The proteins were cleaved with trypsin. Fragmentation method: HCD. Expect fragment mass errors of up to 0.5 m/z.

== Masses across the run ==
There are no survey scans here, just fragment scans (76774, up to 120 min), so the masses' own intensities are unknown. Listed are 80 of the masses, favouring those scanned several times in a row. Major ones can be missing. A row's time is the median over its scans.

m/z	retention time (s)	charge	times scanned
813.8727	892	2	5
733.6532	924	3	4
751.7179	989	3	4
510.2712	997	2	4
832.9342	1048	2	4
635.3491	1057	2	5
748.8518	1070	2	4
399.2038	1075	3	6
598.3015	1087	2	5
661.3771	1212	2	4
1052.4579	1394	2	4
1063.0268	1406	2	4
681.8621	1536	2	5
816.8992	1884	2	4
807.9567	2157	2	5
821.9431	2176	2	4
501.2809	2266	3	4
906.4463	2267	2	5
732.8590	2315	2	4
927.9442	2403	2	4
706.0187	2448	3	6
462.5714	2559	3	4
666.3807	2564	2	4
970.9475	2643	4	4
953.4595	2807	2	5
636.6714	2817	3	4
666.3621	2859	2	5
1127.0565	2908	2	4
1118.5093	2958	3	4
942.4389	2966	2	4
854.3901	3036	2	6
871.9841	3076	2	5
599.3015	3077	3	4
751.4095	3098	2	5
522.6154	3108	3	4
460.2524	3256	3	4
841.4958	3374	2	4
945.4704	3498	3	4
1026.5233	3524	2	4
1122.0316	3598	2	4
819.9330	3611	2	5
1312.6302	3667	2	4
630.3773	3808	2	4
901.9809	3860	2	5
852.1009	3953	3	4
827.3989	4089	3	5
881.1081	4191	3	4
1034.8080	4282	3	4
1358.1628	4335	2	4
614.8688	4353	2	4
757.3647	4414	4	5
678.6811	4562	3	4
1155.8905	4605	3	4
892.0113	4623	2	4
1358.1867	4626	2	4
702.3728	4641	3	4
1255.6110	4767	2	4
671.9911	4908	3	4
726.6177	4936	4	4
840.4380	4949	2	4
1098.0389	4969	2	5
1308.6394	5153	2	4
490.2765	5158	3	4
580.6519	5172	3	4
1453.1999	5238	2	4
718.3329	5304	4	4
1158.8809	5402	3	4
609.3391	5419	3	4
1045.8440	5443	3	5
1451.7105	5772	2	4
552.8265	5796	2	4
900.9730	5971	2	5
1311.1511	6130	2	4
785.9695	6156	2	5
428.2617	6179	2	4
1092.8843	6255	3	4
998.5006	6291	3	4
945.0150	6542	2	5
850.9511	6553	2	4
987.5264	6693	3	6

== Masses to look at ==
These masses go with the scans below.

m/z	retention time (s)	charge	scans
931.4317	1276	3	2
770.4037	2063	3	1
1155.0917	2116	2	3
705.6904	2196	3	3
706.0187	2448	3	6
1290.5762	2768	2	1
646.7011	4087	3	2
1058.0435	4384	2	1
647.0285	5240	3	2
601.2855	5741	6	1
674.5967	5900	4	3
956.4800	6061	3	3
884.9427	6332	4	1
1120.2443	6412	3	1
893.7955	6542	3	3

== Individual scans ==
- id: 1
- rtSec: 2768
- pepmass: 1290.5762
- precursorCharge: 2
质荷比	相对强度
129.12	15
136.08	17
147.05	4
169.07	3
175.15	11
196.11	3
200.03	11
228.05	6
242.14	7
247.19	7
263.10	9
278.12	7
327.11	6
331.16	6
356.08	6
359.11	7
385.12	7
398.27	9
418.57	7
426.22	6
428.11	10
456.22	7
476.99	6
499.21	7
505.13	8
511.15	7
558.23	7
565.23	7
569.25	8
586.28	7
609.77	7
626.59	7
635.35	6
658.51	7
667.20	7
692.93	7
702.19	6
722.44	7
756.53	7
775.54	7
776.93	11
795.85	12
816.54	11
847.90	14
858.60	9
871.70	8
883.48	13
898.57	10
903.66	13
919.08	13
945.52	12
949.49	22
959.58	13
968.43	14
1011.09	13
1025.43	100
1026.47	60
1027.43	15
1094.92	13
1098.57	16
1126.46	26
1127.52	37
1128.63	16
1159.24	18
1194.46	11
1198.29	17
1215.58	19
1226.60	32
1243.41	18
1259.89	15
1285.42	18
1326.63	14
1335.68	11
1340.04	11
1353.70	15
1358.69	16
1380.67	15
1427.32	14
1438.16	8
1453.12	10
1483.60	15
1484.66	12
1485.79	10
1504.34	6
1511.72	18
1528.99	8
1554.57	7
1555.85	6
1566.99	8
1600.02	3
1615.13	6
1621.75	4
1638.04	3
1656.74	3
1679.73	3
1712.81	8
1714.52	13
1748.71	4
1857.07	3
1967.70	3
Peak labels: none
Candidates: not identified

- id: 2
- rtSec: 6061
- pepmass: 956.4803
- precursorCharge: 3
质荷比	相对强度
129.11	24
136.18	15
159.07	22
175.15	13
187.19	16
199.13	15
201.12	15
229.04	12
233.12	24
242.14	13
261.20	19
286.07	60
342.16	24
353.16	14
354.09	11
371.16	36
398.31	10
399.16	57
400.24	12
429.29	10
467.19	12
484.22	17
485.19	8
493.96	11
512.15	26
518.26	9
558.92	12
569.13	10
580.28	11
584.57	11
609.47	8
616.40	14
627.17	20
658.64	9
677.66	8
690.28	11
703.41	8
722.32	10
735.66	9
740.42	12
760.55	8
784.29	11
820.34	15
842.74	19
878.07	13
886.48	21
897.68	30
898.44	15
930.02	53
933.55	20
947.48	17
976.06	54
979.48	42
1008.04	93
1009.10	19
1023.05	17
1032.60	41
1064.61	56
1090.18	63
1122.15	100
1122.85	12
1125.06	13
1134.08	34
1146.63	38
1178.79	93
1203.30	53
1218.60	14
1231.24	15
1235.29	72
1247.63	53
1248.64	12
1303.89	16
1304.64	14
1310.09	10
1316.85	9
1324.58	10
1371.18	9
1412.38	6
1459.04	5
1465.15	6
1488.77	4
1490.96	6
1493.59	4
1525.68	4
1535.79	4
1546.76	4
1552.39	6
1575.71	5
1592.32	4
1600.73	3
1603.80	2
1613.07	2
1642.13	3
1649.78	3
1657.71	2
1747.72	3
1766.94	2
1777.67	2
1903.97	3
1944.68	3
Peak labels: 175.15 -> y1+, 703.41 -> y5+, 558.92 -> y9++, 616.40 -> y10++, 842.74 -> y14++, 886.48 -> y15++, 930.02 -> y16++, 979.48 -> y17++, 1008.04 -> y18++, 1064.61 -> y19++, 1122.15 -> y20++, 1178.79 -> y21++, 1235.29 -> y22++, 229.04 -> b2+, 286.07 -> b3+, 399.16 -> b4+, 512.15 -> b5+, 740.42 -> b7+, 722.32 -> b7-H2O+, 201.12 -> a2+, 484.22 -> a5+, 371.16 -> a4+ or b7++, 400.24 -> b4+ isotope
Candidates:
1. IDGILLDLGVSSPQLDDAERGFSFM[Oxidation]R - near certain

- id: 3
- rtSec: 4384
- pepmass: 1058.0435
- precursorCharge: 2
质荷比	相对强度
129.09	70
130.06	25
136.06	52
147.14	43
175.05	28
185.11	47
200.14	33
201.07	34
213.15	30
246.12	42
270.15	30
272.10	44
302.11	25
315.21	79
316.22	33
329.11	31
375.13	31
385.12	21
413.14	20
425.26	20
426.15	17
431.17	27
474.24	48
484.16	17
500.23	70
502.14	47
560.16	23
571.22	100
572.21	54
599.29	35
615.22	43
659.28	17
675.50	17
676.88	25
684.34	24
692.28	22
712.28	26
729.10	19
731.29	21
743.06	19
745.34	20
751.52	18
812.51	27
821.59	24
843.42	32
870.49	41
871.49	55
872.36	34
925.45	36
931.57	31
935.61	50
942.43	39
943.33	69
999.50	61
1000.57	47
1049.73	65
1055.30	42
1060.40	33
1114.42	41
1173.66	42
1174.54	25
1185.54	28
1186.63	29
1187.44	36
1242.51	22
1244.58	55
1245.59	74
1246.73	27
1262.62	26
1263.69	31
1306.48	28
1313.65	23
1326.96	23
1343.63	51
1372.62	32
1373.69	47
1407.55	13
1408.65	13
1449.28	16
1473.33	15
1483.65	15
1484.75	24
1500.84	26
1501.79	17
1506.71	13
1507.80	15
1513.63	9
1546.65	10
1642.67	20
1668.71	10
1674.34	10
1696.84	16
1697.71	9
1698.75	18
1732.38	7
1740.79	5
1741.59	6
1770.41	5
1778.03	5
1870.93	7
Peak labels: 147.14 -> y1+, 246.12 -> y2+, 375.13 -> y3+, 474.24 -> y4+, 731.29 -> y7+, 931.57 -> y9+, 1060.40 -> y10+, 1173.66 -> y11+, 1244.58 -> y12+, 1372.62 -> y13+, 1500.84 -> y14+, 302.11 -> b3+, 431.17 -> b4+, 502.14 -> b5+, 615.22 -> b6+, 871.49 -> b8+, 942.43 -> b9+, 1313.65 -> b12+, 821.59 -> b16++, 1740.79 -> b17+, 935.61 -> b18++, 129.09 -> y1-H2O+, 413.14 -> b4-H2O+, 484.16 -> b5-H2O+, 925.45 -> b9-NH3+, 1484.75 -> a15+, 843.42 -> a8+ or y16++, 872.36 -> b8+ isotope, 1174.54 -> y11+ isotope, 1501.79 -> y14+ isotope
Candidates:
1. DDAEALKKALEEAGAEVEVK - near certain

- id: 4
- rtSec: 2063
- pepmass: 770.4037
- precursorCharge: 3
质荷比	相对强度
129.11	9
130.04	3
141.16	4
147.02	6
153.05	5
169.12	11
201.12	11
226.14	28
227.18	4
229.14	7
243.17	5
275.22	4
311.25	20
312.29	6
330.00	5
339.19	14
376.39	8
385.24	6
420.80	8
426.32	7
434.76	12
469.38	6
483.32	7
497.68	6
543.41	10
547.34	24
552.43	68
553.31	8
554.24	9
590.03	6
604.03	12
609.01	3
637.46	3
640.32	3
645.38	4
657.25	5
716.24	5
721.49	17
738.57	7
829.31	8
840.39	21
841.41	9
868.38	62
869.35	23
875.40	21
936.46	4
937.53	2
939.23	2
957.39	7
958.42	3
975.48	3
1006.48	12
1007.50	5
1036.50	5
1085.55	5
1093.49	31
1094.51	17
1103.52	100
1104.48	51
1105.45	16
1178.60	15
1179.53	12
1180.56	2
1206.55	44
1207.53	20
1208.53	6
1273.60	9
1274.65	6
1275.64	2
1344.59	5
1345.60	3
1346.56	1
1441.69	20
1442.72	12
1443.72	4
Peak labels: 147.02 -> y1+, 275.22 -> y2+, 645.38 -> y5+, 875.40 -> y7+, 1006.48 -> y8+, 1103.52 -> y9+, 552.43 -> y9++, 609.01 -> y10++, 1273.60 -> y11+, 637.46 -> y11++, 1344.59 -> y12+, 1441.69 -> y13+, 721.49 -> y13++, 385.24 -> b7++, 868.38 -> b8+, 434.76 -> b8++, 483.32 -> b9++, 1036.50 -> b10+, 1093.49 -> b11+, 547.34 -> b11++, 1206.55 -> b12+, 604.03 -> b12++, 1085.55 -> y9-H2O+, 840.39 -> a8+, 1178.60 -> a12+, 129.11 -> y1-H2O+ or y2-H2O++, 869.35 -> b8+ isotope, 1007.50 -> y8+ isotope, 1094.51 -> b11+ isotope, 1104.48 -> y9+ isotope, 1207.53 -> b12+ isotope, 1274.65 -> y11+ isotope, 1345.60 -> y12+ isotope, 1442.72 -> y13+ isotope
Candidates:
1. ENSRGPQVPAGLPMTEEQLKK - near certain

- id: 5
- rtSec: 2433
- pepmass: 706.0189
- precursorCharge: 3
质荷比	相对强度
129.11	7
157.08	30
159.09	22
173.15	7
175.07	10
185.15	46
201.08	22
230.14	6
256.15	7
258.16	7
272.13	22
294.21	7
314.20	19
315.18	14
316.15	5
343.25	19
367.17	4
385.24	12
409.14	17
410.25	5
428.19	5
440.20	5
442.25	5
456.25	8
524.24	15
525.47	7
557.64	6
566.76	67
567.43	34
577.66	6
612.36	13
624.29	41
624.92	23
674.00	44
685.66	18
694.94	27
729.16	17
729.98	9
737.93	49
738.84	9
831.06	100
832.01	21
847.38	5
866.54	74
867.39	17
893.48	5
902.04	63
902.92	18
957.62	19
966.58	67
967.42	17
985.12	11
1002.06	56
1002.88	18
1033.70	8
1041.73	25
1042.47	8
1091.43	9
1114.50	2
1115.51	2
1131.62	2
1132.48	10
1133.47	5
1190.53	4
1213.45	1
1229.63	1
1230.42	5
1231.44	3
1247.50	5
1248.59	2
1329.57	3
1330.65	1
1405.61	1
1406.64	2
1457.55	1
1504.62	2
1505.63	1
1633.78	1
Peak labels: 175.07 -> y1+, 230.14 -> y4++, 1132.48 -> y10+, 566.76 -> y10++, 1247.50 -> y11+, 624.29 -> y11++, 674.00 -> y12++, 737.93 -> y13++, 831.06 -> y14++, 866.54 -> y15++, 902.04 -> y16++, 966.58 -> y17++, 1002.06 -> y18++, 185.15 -> b2+, 314.20 -> b3+, 385.24 -> b4+, 456.25 -> b5+, 442.25 -> y4-NH3+, 1329.57 -> y12-NH3+, 957.62 -> y17-H2O++, 367.17 -> b4-H2O+, 428.19 -> a5+, 157.08 -> a2+ or y1-H2O+, 159.09 -> imm W, 1133.47 -> y10+ isotope, 1248.59 -> y11+ isotope, 1330.65 -> y12-NH3+ isotope
Candidates:
1. IAEAAWQVN[Deamidated]ESTENIGARR - very likely

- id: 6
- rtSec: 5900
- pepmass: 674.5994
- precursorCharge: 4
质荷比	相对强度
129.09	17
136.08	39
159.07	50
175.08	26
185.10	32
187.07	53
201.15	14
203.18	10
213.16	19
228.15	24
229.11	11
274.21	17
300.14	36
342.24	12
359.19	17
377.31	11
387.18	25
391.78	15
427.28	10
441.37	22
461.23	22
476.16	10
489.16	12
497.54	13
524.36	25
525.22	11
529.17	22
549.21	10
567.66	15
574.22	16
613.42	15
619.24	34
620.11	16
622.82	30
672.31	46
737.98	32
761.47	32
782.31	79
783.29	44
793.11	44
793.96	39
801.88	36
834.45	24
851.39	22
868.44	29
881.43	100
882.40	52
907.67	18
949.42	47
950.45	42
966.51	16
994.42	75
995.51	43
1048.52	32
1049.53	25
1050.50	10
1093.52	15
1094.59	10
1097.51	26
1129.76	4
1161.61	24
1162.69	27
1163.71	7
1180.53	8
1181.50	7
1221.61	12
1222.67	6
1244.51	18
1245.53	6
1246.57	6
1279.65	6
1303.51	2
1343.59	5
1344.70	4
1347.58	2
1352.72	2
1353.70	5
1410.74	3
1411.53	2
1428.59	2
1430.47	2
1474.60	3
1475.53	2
Peak labels: 175.08 -> y1+, 274.21 -> y2+, 387.18 -> y3+, 524.36 -> y4+, 868.44 -> y7+, 1097.51 -> y9+, 549.21 -> y9++, 1244.51 -> y10+, 622.82 -> y10++, 1343.59 -> y11+, 672.31 -> y11++, 1474.60 -> y12+, 737.98 -> y12++, 801.88 -> y13++, 619.24 -> b5+, 782.31 -> b6+, 391.78 -> b6++, 881.43 -> b7+, 441.37 -> b7++, 994.42 -> b8+, 1093.52 -> b9+, 1221.61 -> b10+, 1352.72 -> b11+, 1180.53 -> y20-H2O++, 300.14 -> b2-H2O+, 966.51 -> a8+, 851.39 -> y14++ or y7-NH3+, 136.08 -> imm Y, 159.07 -> imm W, 525.22 -> y4+ isotope, 620.11 -> b5+ isotope, 783.29 -> b6+ isotope, 882.40 -> b7+ isotope, 995.51 -> b8+ isotope, 1094.59 -> b9+ isotope, 1222.67 -> b10+ isotope, 1245.53 -> y10+ isotope, 1344.70 -> y11+ isotope, 1475.53 -> y12+ isotope
Candidates:
1. K[Trimethyl]FFPGYVLVQMVM[Oxidation]NDASWHLVR - likely

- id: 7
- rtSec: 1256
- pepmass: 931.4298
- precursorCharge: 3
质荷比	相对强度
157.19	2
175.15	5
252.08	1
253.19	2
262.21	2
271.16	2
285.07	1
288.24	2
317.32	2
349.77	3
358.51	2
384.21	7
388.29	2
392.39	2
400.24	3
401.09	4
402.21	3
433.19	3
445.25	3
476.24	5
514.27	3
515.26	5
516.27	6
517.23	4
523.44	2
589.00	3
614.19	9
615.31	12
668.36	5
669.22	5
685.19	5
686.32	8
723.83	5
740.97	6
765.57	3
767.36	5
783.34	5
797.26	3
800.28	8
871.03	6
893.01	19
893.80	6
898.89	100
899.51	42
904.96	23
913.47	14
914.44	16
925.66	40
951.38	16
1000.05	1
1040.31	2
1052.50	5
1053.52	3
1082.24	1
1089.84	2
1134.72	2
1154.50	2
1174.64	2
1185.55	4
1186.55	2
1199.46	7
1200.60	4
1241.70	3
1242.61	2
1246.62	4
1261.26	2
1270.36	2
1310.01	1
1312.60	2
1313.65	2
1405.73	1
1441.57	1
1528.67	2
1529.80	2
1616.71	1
Peak labels: 175.15 -> y1+, 388.29 -> y3+, 783.34 -> y6+, 392.39 -> y6++, 951.38 -> y8+, 476.24 -> y8++, 1052.50 -> y9+, 1199.46 -> y10+, 1312.60 -> y11+, 1528.67 -> y13+, 271.16 -> b2+, 445.25 -> b4+, 349.77 -> b6++, 740.97 -> b13++, 797.26 -> b14++, 871.03 -> b15++, 800.28 -> y14-NH3++, 767.36 -> b7-H3PO4+, 384.21 -> b7-H3PO4++, 1246.62 -> b11-H2O+, 1089.84 -> b20-H3PO4++, 514.27 -> a5+, 898.89 -> p-H3PO4+++, 925.66 -> p-H2O+++, 1053.52 -> y9+ isotope, 1200.60 -> y10+ isotope, 1529.80 -> y13+ isotope
Candidates:
1. RNSSPRS[Phospho]PTNSSEIFTPAHEENVR - very likely

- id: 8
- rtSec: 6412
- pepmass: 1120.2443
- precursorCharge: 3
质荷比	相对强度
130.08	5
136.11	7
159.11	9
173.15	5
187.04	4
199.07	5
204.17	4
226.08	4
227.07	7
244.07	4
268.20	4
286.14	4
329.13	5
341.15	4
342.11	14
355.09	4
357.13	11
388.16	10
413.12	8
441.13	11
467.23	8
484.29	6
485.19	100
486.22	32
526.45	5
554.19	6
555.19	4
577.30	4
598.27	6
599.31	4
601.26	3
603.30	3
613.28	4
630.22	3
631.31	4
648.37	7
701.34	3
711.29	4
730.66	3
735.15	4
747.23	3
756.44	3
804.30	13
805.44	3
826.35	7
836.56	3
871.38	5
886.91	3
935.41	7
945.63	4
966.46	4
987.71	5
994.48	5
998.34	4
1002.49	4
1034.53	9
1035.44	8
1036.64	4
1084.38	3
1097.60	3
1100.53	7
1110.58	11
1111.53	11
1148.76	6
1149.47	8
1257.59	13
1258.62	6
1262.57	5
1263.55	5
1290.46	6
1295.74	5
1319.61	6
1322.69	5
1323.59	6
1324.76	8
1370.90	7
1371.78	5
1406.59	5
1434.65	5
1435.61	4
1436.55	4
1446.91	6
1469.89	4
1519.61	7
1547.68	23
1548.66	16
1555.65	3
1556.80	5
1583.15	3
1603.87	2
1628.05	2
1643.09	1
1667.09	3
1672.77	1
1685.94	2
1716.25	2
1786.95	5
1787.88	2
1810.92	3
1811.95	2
Peak labels: 204.17 -> y2+, 388.16 -> y4+, 485.19 -> y5+, 598.27 -> y6+, 711.29 -> y7+, 826.35 -> y8+, 1110.58 -> y11+, 1257.59 -> y12+, 1469.89 -> y14+, 1810.92 -> y17+, 329.13 -> b3+, 935.41 -> b8+, 1034.53 -> b9+, 1262.57 -> b11+, 1434.65 -> b13+, 1547.68 -> b14+, 994.48 -> b18++, 130.08 -> y1-NH3+, 187.04 -> y2-NH3+, 467.23 -> y5-H2O+, 173.15 -> a2+, 136.11 -> imm Y, 486.22 -> y5+ isotope, 1258.62 -> y12+ isotope, 1263.55 -> b11+ isotope, 1435.61 -> b13+ isotope, 1548.66 -> b14+ isotope, 1811.95 -> y17+ isotope
Candidates:
1. SLQYSRAEVLDDGLPEDVLFGNLDLLPPSGK selected as M+1 - likely

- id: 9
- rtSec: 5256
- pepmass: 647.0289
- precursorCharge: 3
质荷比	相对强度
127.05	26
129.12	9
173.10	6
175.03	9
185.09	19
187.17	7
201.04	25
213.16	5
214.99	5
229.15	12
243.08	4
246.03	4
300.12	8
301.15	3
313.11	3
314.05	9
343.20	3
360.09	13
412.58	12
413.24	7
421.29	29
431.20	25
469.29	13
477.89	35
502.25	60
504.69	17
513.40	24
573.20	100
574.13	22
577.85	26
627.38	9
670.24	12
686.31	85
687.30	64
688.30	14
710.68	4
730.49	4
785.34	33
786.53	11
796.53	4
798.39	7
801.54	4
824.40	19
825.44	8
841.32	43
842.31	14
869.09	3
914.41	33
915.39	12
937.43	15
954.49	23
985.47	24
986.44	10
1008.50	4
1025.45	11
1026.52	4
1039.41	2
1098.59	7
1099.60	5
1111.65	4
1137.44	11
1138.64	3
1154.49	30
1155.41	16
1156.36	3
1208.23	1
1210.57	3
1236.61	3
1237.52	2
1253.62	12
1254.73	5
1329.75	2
Peak labels: 175.03 -> y1+, 246.03 -> y2+, 360.09 -> y3+, 431.20 -> y4+, 502.25 -> y5+, 573.20 -> y6+, 686.31 -> y7+, 785.34 -> y8+, 914.41 -> y9+, 985.47 -> y10+, 1098.59 -> y11+, 300.12 -> b5++, 670.24 -> b6+, 841.32 -> b7+, 421.29 -> b7++, 954.49 -> b8+, 477.89 -> b8++, 1025.45 -> b9+, 513.40 -> b9++, 1154.49 -> b10+, 577.85 -> b10++, 1253.62 -> b11+, 627.38 -> b11++, 413.24 -> y4-H2O+, 824.40 -> b7-NH3+, 937.43 -> b8-NH3+, 1008.50 -> b9-NH3+, 1236.61 -> b11-NH3+, 129.12 -> a1+, 504.69 -> b9-NH3++ or b9-H2O++, 574.13 -> y6+ isotope, 786.53 -> y8+ isotope, 825.44 -> b7-NH3+ isotope, 842.31 -> b7+ isotope, 915.39 -> y9+ isotope, 986.44 -> y10+ isotope, 1026.52 -> b9+ isotope, 1099.60 -> y11+ isotope, 1155.41 -> b10+ isotope, 1237.52 -> b11-NH3+ isotope, 1254.73 -> b11+ isotope
Candidates:
1. RAELEAK[Carbamyl]LAEVLAAANAR - very likely

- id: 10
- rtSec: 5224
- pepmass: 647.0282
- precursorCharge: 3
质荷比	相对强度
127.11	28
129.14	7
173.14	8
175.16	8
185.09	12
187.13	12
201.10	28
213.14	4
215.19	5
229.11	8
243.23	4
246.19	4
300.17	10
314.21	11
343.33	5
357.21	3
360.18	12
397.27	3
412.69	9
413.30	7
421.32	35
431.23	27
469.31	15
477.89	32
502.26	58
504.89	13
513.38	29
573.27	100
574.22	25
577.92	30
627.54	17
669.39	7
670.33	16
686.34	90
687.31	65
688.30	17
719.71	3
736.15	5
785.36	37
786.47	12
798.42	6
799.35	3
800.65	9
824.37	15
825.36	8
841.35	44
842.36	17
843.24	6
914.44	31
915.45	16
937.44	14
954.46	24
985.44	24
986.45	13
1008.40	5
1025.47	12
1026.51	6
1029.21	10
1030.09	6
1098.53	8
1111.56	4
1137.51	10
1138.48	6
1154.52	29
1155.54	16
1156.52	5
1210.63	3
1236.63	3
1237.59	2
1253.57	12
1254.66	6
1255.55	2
Same precursor as scan 9. The peaks in common include scan 9's y4+, y5+, y6+, y7+, y8+, y9+, y10+ and y11+.
Peak labels: 175.16 -> y1+, 246.19 -> y2+, 360.18 -> y3+, 431.23 -> y4+, 502.26 -> y5+, 573.27 -> y6+, 686.34 -> y7+, 785.36 -> y8+, 914.44 -> y9+, 985.44 -> y10+, 1098.53 -> y11+, 357.21 -> b3+, 300.17 -> b5++, 670.33 -> b6+, 841.35 -> b7+, 421.32 -> b7++, 954.46 -> b8+, 477.89 -> b8++, 1025.47 -> b9+, 513.38 -> b9++, 1154.52 -> b10+, 577.92 -> b10++, 1253.57 -> b11+, 627.54 -> b11++, 229.11 -> y2-NH3+, 669.39 -> y7-NH3+, 824.37 -> b7-NH3+, 937.44 -> b8-NH3+, 1137.51 -> b10-NH3+, 1236.63 -> b11-NH3+, 129.14 -> a1+, 574.22 -> y6+ isotope, 786.47 -> y8+ isotope, 825.36 -> b7-NH3+ isotope, 842.36 -> b7+ isotope, 915.45 -> y9+ isotope, 986.45 -> y10+ isotope, 1026.51 -> b9+ isotope, 1138.48 -> b10-NH3+ isotope, 1155.54 -> b10+ isotope, 1237.59 -> b11-NH3+ isotope, 1254.66 -> b11+ isotope
Candidates:
1. RAELEAK[Carbamyl]LAEVLAAANAR - very likely

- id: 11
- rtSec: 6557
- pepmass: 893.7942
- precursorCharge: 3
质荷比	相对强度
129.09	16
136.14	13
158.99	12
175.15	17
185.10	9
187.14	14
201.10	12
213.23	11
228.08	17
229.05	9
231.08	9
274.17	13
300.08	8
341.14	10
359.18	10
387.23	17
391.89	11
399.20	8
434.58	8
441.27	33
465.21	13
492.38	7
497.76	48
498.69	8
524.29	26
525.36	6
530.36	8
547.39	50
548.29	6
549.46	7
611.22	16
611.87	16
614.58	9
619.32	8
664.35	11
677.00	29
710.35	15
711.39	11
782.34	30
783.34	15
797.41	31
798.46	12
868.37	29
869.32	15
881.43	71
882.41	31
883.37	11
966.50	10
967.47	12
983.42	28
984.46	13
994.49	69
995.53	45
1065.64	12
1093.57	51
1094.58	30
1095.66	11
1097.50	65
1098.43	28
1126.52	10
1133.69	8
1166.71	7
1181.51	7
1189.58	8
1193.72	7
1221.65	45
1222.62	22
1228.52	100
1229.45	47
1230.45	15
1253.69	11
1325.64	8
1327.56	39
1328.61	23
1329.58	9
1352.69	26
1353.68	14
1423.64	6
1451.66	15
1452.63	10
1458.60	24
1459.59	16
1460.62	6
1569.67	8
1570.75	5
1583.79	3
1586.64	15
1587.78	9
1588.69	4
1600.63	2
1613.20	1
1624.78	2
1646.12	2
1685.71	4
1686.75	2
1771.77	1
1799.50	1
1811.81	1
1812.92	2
Peak labels: none
Candidates: none found

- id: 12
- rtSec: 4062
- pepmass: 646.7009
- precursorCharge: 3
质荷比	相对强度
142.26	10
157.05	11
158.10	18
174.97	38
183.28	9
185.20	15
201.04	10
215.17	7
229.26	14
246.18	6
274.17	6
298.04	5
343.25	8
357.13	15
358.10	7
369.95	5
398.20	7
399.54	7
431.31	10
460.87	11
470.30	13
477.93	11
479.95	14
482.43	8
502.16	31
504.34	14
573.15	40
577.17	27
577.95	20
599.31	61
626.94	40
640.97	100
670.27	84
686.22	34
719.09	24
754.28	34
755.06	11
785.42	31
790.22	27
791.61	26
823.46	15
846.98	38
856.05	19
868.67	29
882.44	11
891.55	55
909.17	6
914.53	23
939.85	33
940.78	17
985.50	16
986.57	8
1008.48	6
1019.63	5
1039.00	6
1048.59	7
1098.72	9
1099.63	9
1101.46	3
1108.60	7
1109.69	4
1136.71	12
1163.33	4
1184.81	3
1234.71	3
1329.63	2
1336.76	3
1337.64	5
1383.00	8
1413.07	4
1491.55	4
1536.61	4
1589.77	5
Compared with scan 10, this peptide measures about 0.98 Da lighter. The peaks in common include that scan's y4+, y5+, y6+, y7+, y8+, y9+, y10+ and y11+.
Peak labels: 174.97 -> y1+, 246.18 -> y2+, 431.31 -> y4+, 502.16 -> y5+, 573.15 -> y6+, 686.22 -> y7+, 785.42 -> y8+, 914.53 -> y9+, 985.50 -> y10+, 1098.72 -> y11+, 791.61 -> y15++, 856.05 -> y16++, 891.55 -> y17++, 357.13 -> b3+, 470.30 -> b4+, 599.31 -> b5+, 577.17 -> b10++, 626.94 -> b11++, 719.09 -> b13++, 479.95 -> b13+++, 754.28 -> b14++, 790.22 -> b15++, 846.98 -> b16++, 157.05 -> y1-H2O+, 158.10 -> y1-NH3+, 823.46 -> b7-NH3+, 1234.71 -> b11-H2O+, 670.27 -> b6+ or y13++, 882.44 -> b17++ or y17-H2O++, 640.97 -> p-H2O+++, 986.57 -> y10+ isotope
Candidates:
1. RAELEAK[Acetyl]LAEVLAAANAR - toss-up

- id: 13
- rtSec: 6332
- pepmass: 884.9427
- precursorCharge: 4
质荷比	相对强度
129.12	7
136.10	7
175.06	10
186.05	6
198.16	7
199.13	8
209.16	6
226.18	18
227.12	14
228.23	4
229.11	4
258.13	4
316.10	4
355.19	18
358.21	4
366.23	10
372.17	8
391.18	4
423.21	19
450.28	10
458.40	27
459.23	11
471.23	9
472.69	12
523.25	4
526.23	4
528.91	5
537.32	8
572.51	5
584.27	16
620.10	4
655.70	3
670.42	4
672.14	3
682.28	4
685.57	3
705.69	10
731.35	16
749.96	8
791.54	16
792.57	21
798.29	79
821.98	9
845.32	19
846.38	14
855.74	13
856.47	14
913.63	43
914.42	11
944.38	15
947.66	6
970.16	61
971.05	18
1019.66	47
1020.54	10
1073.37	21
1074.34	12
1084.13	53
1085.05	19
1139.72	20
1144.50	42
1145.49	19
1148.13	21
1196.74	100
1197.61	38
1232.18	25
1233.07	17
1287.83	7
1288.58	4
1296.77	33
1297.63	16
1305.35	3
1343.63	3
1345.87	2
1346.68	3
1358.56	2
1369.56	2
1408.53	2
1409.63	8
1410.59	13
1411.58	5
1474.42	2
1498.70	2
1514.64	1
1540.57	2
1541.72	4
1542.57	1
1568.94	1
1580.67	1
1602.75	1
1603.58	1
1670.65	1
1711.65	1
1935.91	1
Peak labels: 175.06 -> y1+, 458.40 -> y4+, 791.54 -> y13++, 970.16 -> y16++, 1019.66 -> y17++, 1084.13 -> y18++, 1148.13 -> y19++, 1196.74 -> y20++, 798.29 -> y20+++, 1232.18 -> y21++, 821.98 -> y21+++, 1296.77 -> y22++, 209.16 -> b2+, 372.17 -> b3+, 471.23 -> b4+, 584.27 -> b5+, 731.35 -> b6+, 366.23 -> b6++, 845.32 -> b7+, 423.21 -> b7++, 944.38 -> b8+, 472.69 -> b8++, 1073.37 -> b9+, 537.32 -> b9++, 1144.50 -> b10+, 1369.56 -> b12+, 685.57 -> b12++, 1498.70 -> b13+, 749.96 -> b13++, 1287.83 -> y22-H2O++, 855.74 -> b15++ or y14++, 913.63 -> y15++ or b16++, 136.10 -> imm Y, 459.23 -> y4+ isotope, 1074.34 -> b9+ isotope, 1145.49 -> b10+ isotope
Candidates:
1. AHYVLM[Oxidation]NVEAPQEVIDELETTFRFNDAVIR selected as M+1 - very likely

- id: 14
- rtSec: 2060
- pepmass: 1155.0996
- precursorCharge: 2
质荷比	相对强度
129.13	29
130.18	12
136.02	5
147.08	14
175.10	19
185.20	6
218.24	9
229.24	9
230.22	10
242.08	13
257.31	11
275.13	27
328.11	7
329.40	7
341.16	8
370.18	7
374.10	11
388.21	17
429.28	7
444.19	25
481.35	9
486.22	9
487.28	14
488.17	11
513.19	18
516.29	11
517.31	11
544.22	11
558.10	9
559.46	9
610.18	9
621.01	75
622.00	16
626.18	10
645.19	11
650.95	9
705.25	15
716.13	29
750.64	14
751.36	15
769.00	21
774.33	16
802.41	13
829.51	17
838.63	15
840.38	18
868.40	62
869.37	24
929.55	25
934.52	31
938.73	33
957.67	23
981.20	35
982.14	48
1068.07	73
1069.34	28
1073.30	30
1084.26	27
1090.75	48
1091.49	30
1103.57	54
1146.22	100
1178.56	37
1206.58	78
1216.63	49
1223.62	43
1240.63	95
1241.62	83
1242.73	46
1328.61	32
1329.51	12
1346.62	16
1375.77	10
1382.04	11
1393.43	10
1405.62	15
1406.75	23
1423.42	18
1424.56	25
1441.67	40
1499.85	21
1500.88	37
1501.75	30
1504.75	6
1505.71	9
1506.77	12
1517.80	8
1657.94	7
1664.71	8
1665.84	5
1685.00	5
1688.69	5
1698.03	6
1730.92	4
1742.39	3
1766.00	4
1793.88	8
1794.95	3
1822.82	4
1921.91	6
Same neutral mass as scan 4, at another charge and at about the same time. Shared peaks include scan 4's b8+, b12+, y1+, y2+, y9+ and y13+.
Peak labels: 147.08 -> y1+, 275.13 -> y2+, 388.21 -> y3+, 516.29 -> y4+, 774.33 -> y6+, 1103.57 -> y9+, 1216.63 -> y10+, 1441.67 -> y13+, 1766.00 -> y16+, 1822.82 -> y17+, 1090.75 -> y20++, 487.28 -> b4+, 544.22 -> b5+, 868.40 -> b8+, 1206.58 -> b12+, 1664.71 -> b16+, 1793.88 -> b17+, 1921.91 -> b18+, 129.13 -> y1-H2O+, 370.18 -> y3-H2O+, 981.20 -> y18-H2O++, 751.36 -> b7-H2O+, 1517.80 -> b15-H2O+, 840.38 -> a8+, 1146.22 -> p-H2O++, 869.37 -> b8+ isotope, 1665.84 -> b16+ isotope, 1794.95 -> b17+ isotope
Candidates:
1. ENSRGPQVPAGLPMTEEQLKK - near certain

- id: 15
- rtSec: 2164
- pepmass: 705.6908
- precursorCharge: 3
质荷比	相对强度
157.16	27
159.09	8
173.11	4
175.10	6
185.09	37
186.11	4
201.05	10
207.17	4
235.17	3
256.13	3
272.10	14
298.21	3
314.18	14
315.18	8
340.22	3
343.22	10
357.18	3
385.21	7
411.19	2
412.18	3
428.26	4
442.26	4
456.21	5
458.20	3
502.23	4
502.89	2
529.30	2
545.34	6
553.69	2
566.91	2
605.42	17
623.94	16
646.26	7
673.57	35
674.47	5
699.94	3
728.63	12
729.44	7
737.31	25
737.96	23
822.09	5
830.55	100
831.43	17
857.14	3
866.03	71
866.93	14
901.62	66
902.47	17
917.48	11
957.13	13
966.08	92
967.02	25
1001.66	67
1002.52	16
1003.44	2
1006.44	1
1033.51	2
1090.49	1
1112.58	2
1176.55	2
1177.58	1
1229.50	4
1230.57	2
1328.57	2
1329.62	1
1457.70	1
Relative to scan 5, the neutral mass is about 0.98 Da lighter. The peaks in common include that scan's b2+, b3+, b5+, y1+, y11++, y12++, y16++ and y18++.
Peak labels: 175.10 -> y1+, 502.23 -> y9++, 623.94 -> y11++, 673.57 -> y12++, 737.31 -> y13++, 830.55 -> y14++, 866.03 -> y15++, 901.62 -> y16++, 966.08 -> y17++, 1001.66 -> y18++, 185.09 -> b2+, 314.18 -> b3+, 456.21 -> b5+, 1112.58 -> b10+, 442.26 -> y4-NH3+, 1229.50 -> y11-NH3+, 728.63 -> y13-H2O++, 957.13 -> y17-H2O++, 357.18 -> a4+, 428.26 -> a5+, 157.16 -> a2+ or y1-H2O+, 699.94 -> p-H2O+++, 159.09 -> imm W, 1230.57 -> y11-NH3+ isotope
Candidates:
1. IAEAAWQVNESTENIGARR - near certain

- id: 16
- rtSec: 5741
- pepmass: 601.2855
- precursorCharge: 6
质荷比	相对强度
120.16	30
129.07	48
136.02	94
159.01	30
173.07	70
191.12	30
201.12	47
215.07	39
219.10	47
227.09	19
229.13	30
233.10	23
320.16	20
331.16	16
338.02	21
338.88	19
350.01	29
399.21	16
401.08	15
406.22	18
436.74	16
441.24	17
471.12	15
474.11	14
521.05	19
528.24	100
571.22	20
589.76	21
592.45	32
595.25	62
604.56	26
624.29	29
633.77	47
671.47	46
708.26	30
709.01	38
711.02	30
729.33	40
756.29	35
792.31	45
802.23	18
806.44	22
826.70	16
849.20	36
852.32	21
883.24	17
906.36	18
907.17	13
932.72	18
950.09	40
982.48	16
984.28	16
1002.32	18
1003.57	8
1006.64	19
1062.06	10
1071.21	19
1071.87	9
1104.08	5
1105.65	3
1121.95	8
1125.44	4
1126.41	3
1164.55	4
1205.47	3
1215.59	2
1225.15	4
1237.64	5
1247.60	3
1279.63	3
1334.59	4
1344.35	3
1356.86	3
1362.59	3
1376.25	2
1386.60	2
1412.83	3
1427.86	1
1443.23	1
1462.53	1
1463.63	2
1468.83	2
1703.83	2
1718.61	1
Peak labels: 331.16 -> y2+, 521.05 -> y8++, 589.76 -> y9++, 711.02 -> y11++, 792.31 -> y12++, 849.20 -> y13++, 906.36 -> y14++, 633.77 -> y15+++, 1006.64 -> y16++, 671.47 -> y16+++, 1071.21 -> y17++, 350.01 -> b2+, 852.32 -> b6+, 1215.59 -> b9+, 1362.59 -> b10+, 1703.83 -> b13+, 1062.06 -> y17-H2O++, 1334.59 -> a10+, 950.09 -> y15++ or y23+++, 120.16 -> imm F, 136.02 -> imm Y, 159.01 -> imm W
Candidates:
1. YWFEEPYEAFVELSDLYDKHIHDQSERR selected as M+1 - near certain

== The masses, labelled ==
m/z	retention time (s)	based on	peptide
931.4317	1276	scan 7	RNSSPRS[Phospho]PTNSSEIFTPAHEENVR
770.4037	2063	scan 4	ENSRGPQVPAGLPMTEEQLKK
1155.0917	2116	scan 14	ENSRGPQVPAGLPMTEEQLKK
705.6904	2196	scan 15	IAEAAWQVNESTENIGARR
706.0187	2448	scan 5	IAEAAWQVN[Deamidated]ESTENIGARR
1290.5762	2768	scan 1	unknown
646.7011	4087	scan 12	RAELEAK[Acetyl]LAEVLAAANAR (uncertain)
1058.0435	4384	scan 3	DDAEALKKALEEAGAEVEVK
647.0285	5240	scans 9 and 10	RAELEAK[Carbamyl]LAEVLAAANAR
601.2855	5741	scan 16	YWFEEPYEAFVELSDLYDKHIHDQSERR selected as M+1
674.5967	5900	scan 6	K[Trimethyl]FFPGYVLVQMVM[Oxidation]NDASWHLVR (uncertain)
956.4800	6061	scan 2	IDGILLDLGVSSPQLDDAERGFSFM[Oxidation]R
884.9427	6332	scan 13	AHYVLM[Oxidation]NVEAPQEVIDELETTFRFNDAVIR selected as M+1
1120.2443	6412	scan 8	SLQYSRAEVLDDGLPEDVLFGNLDLLPPSGK selected as M+1 (uncertain)
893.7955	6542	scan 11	unknown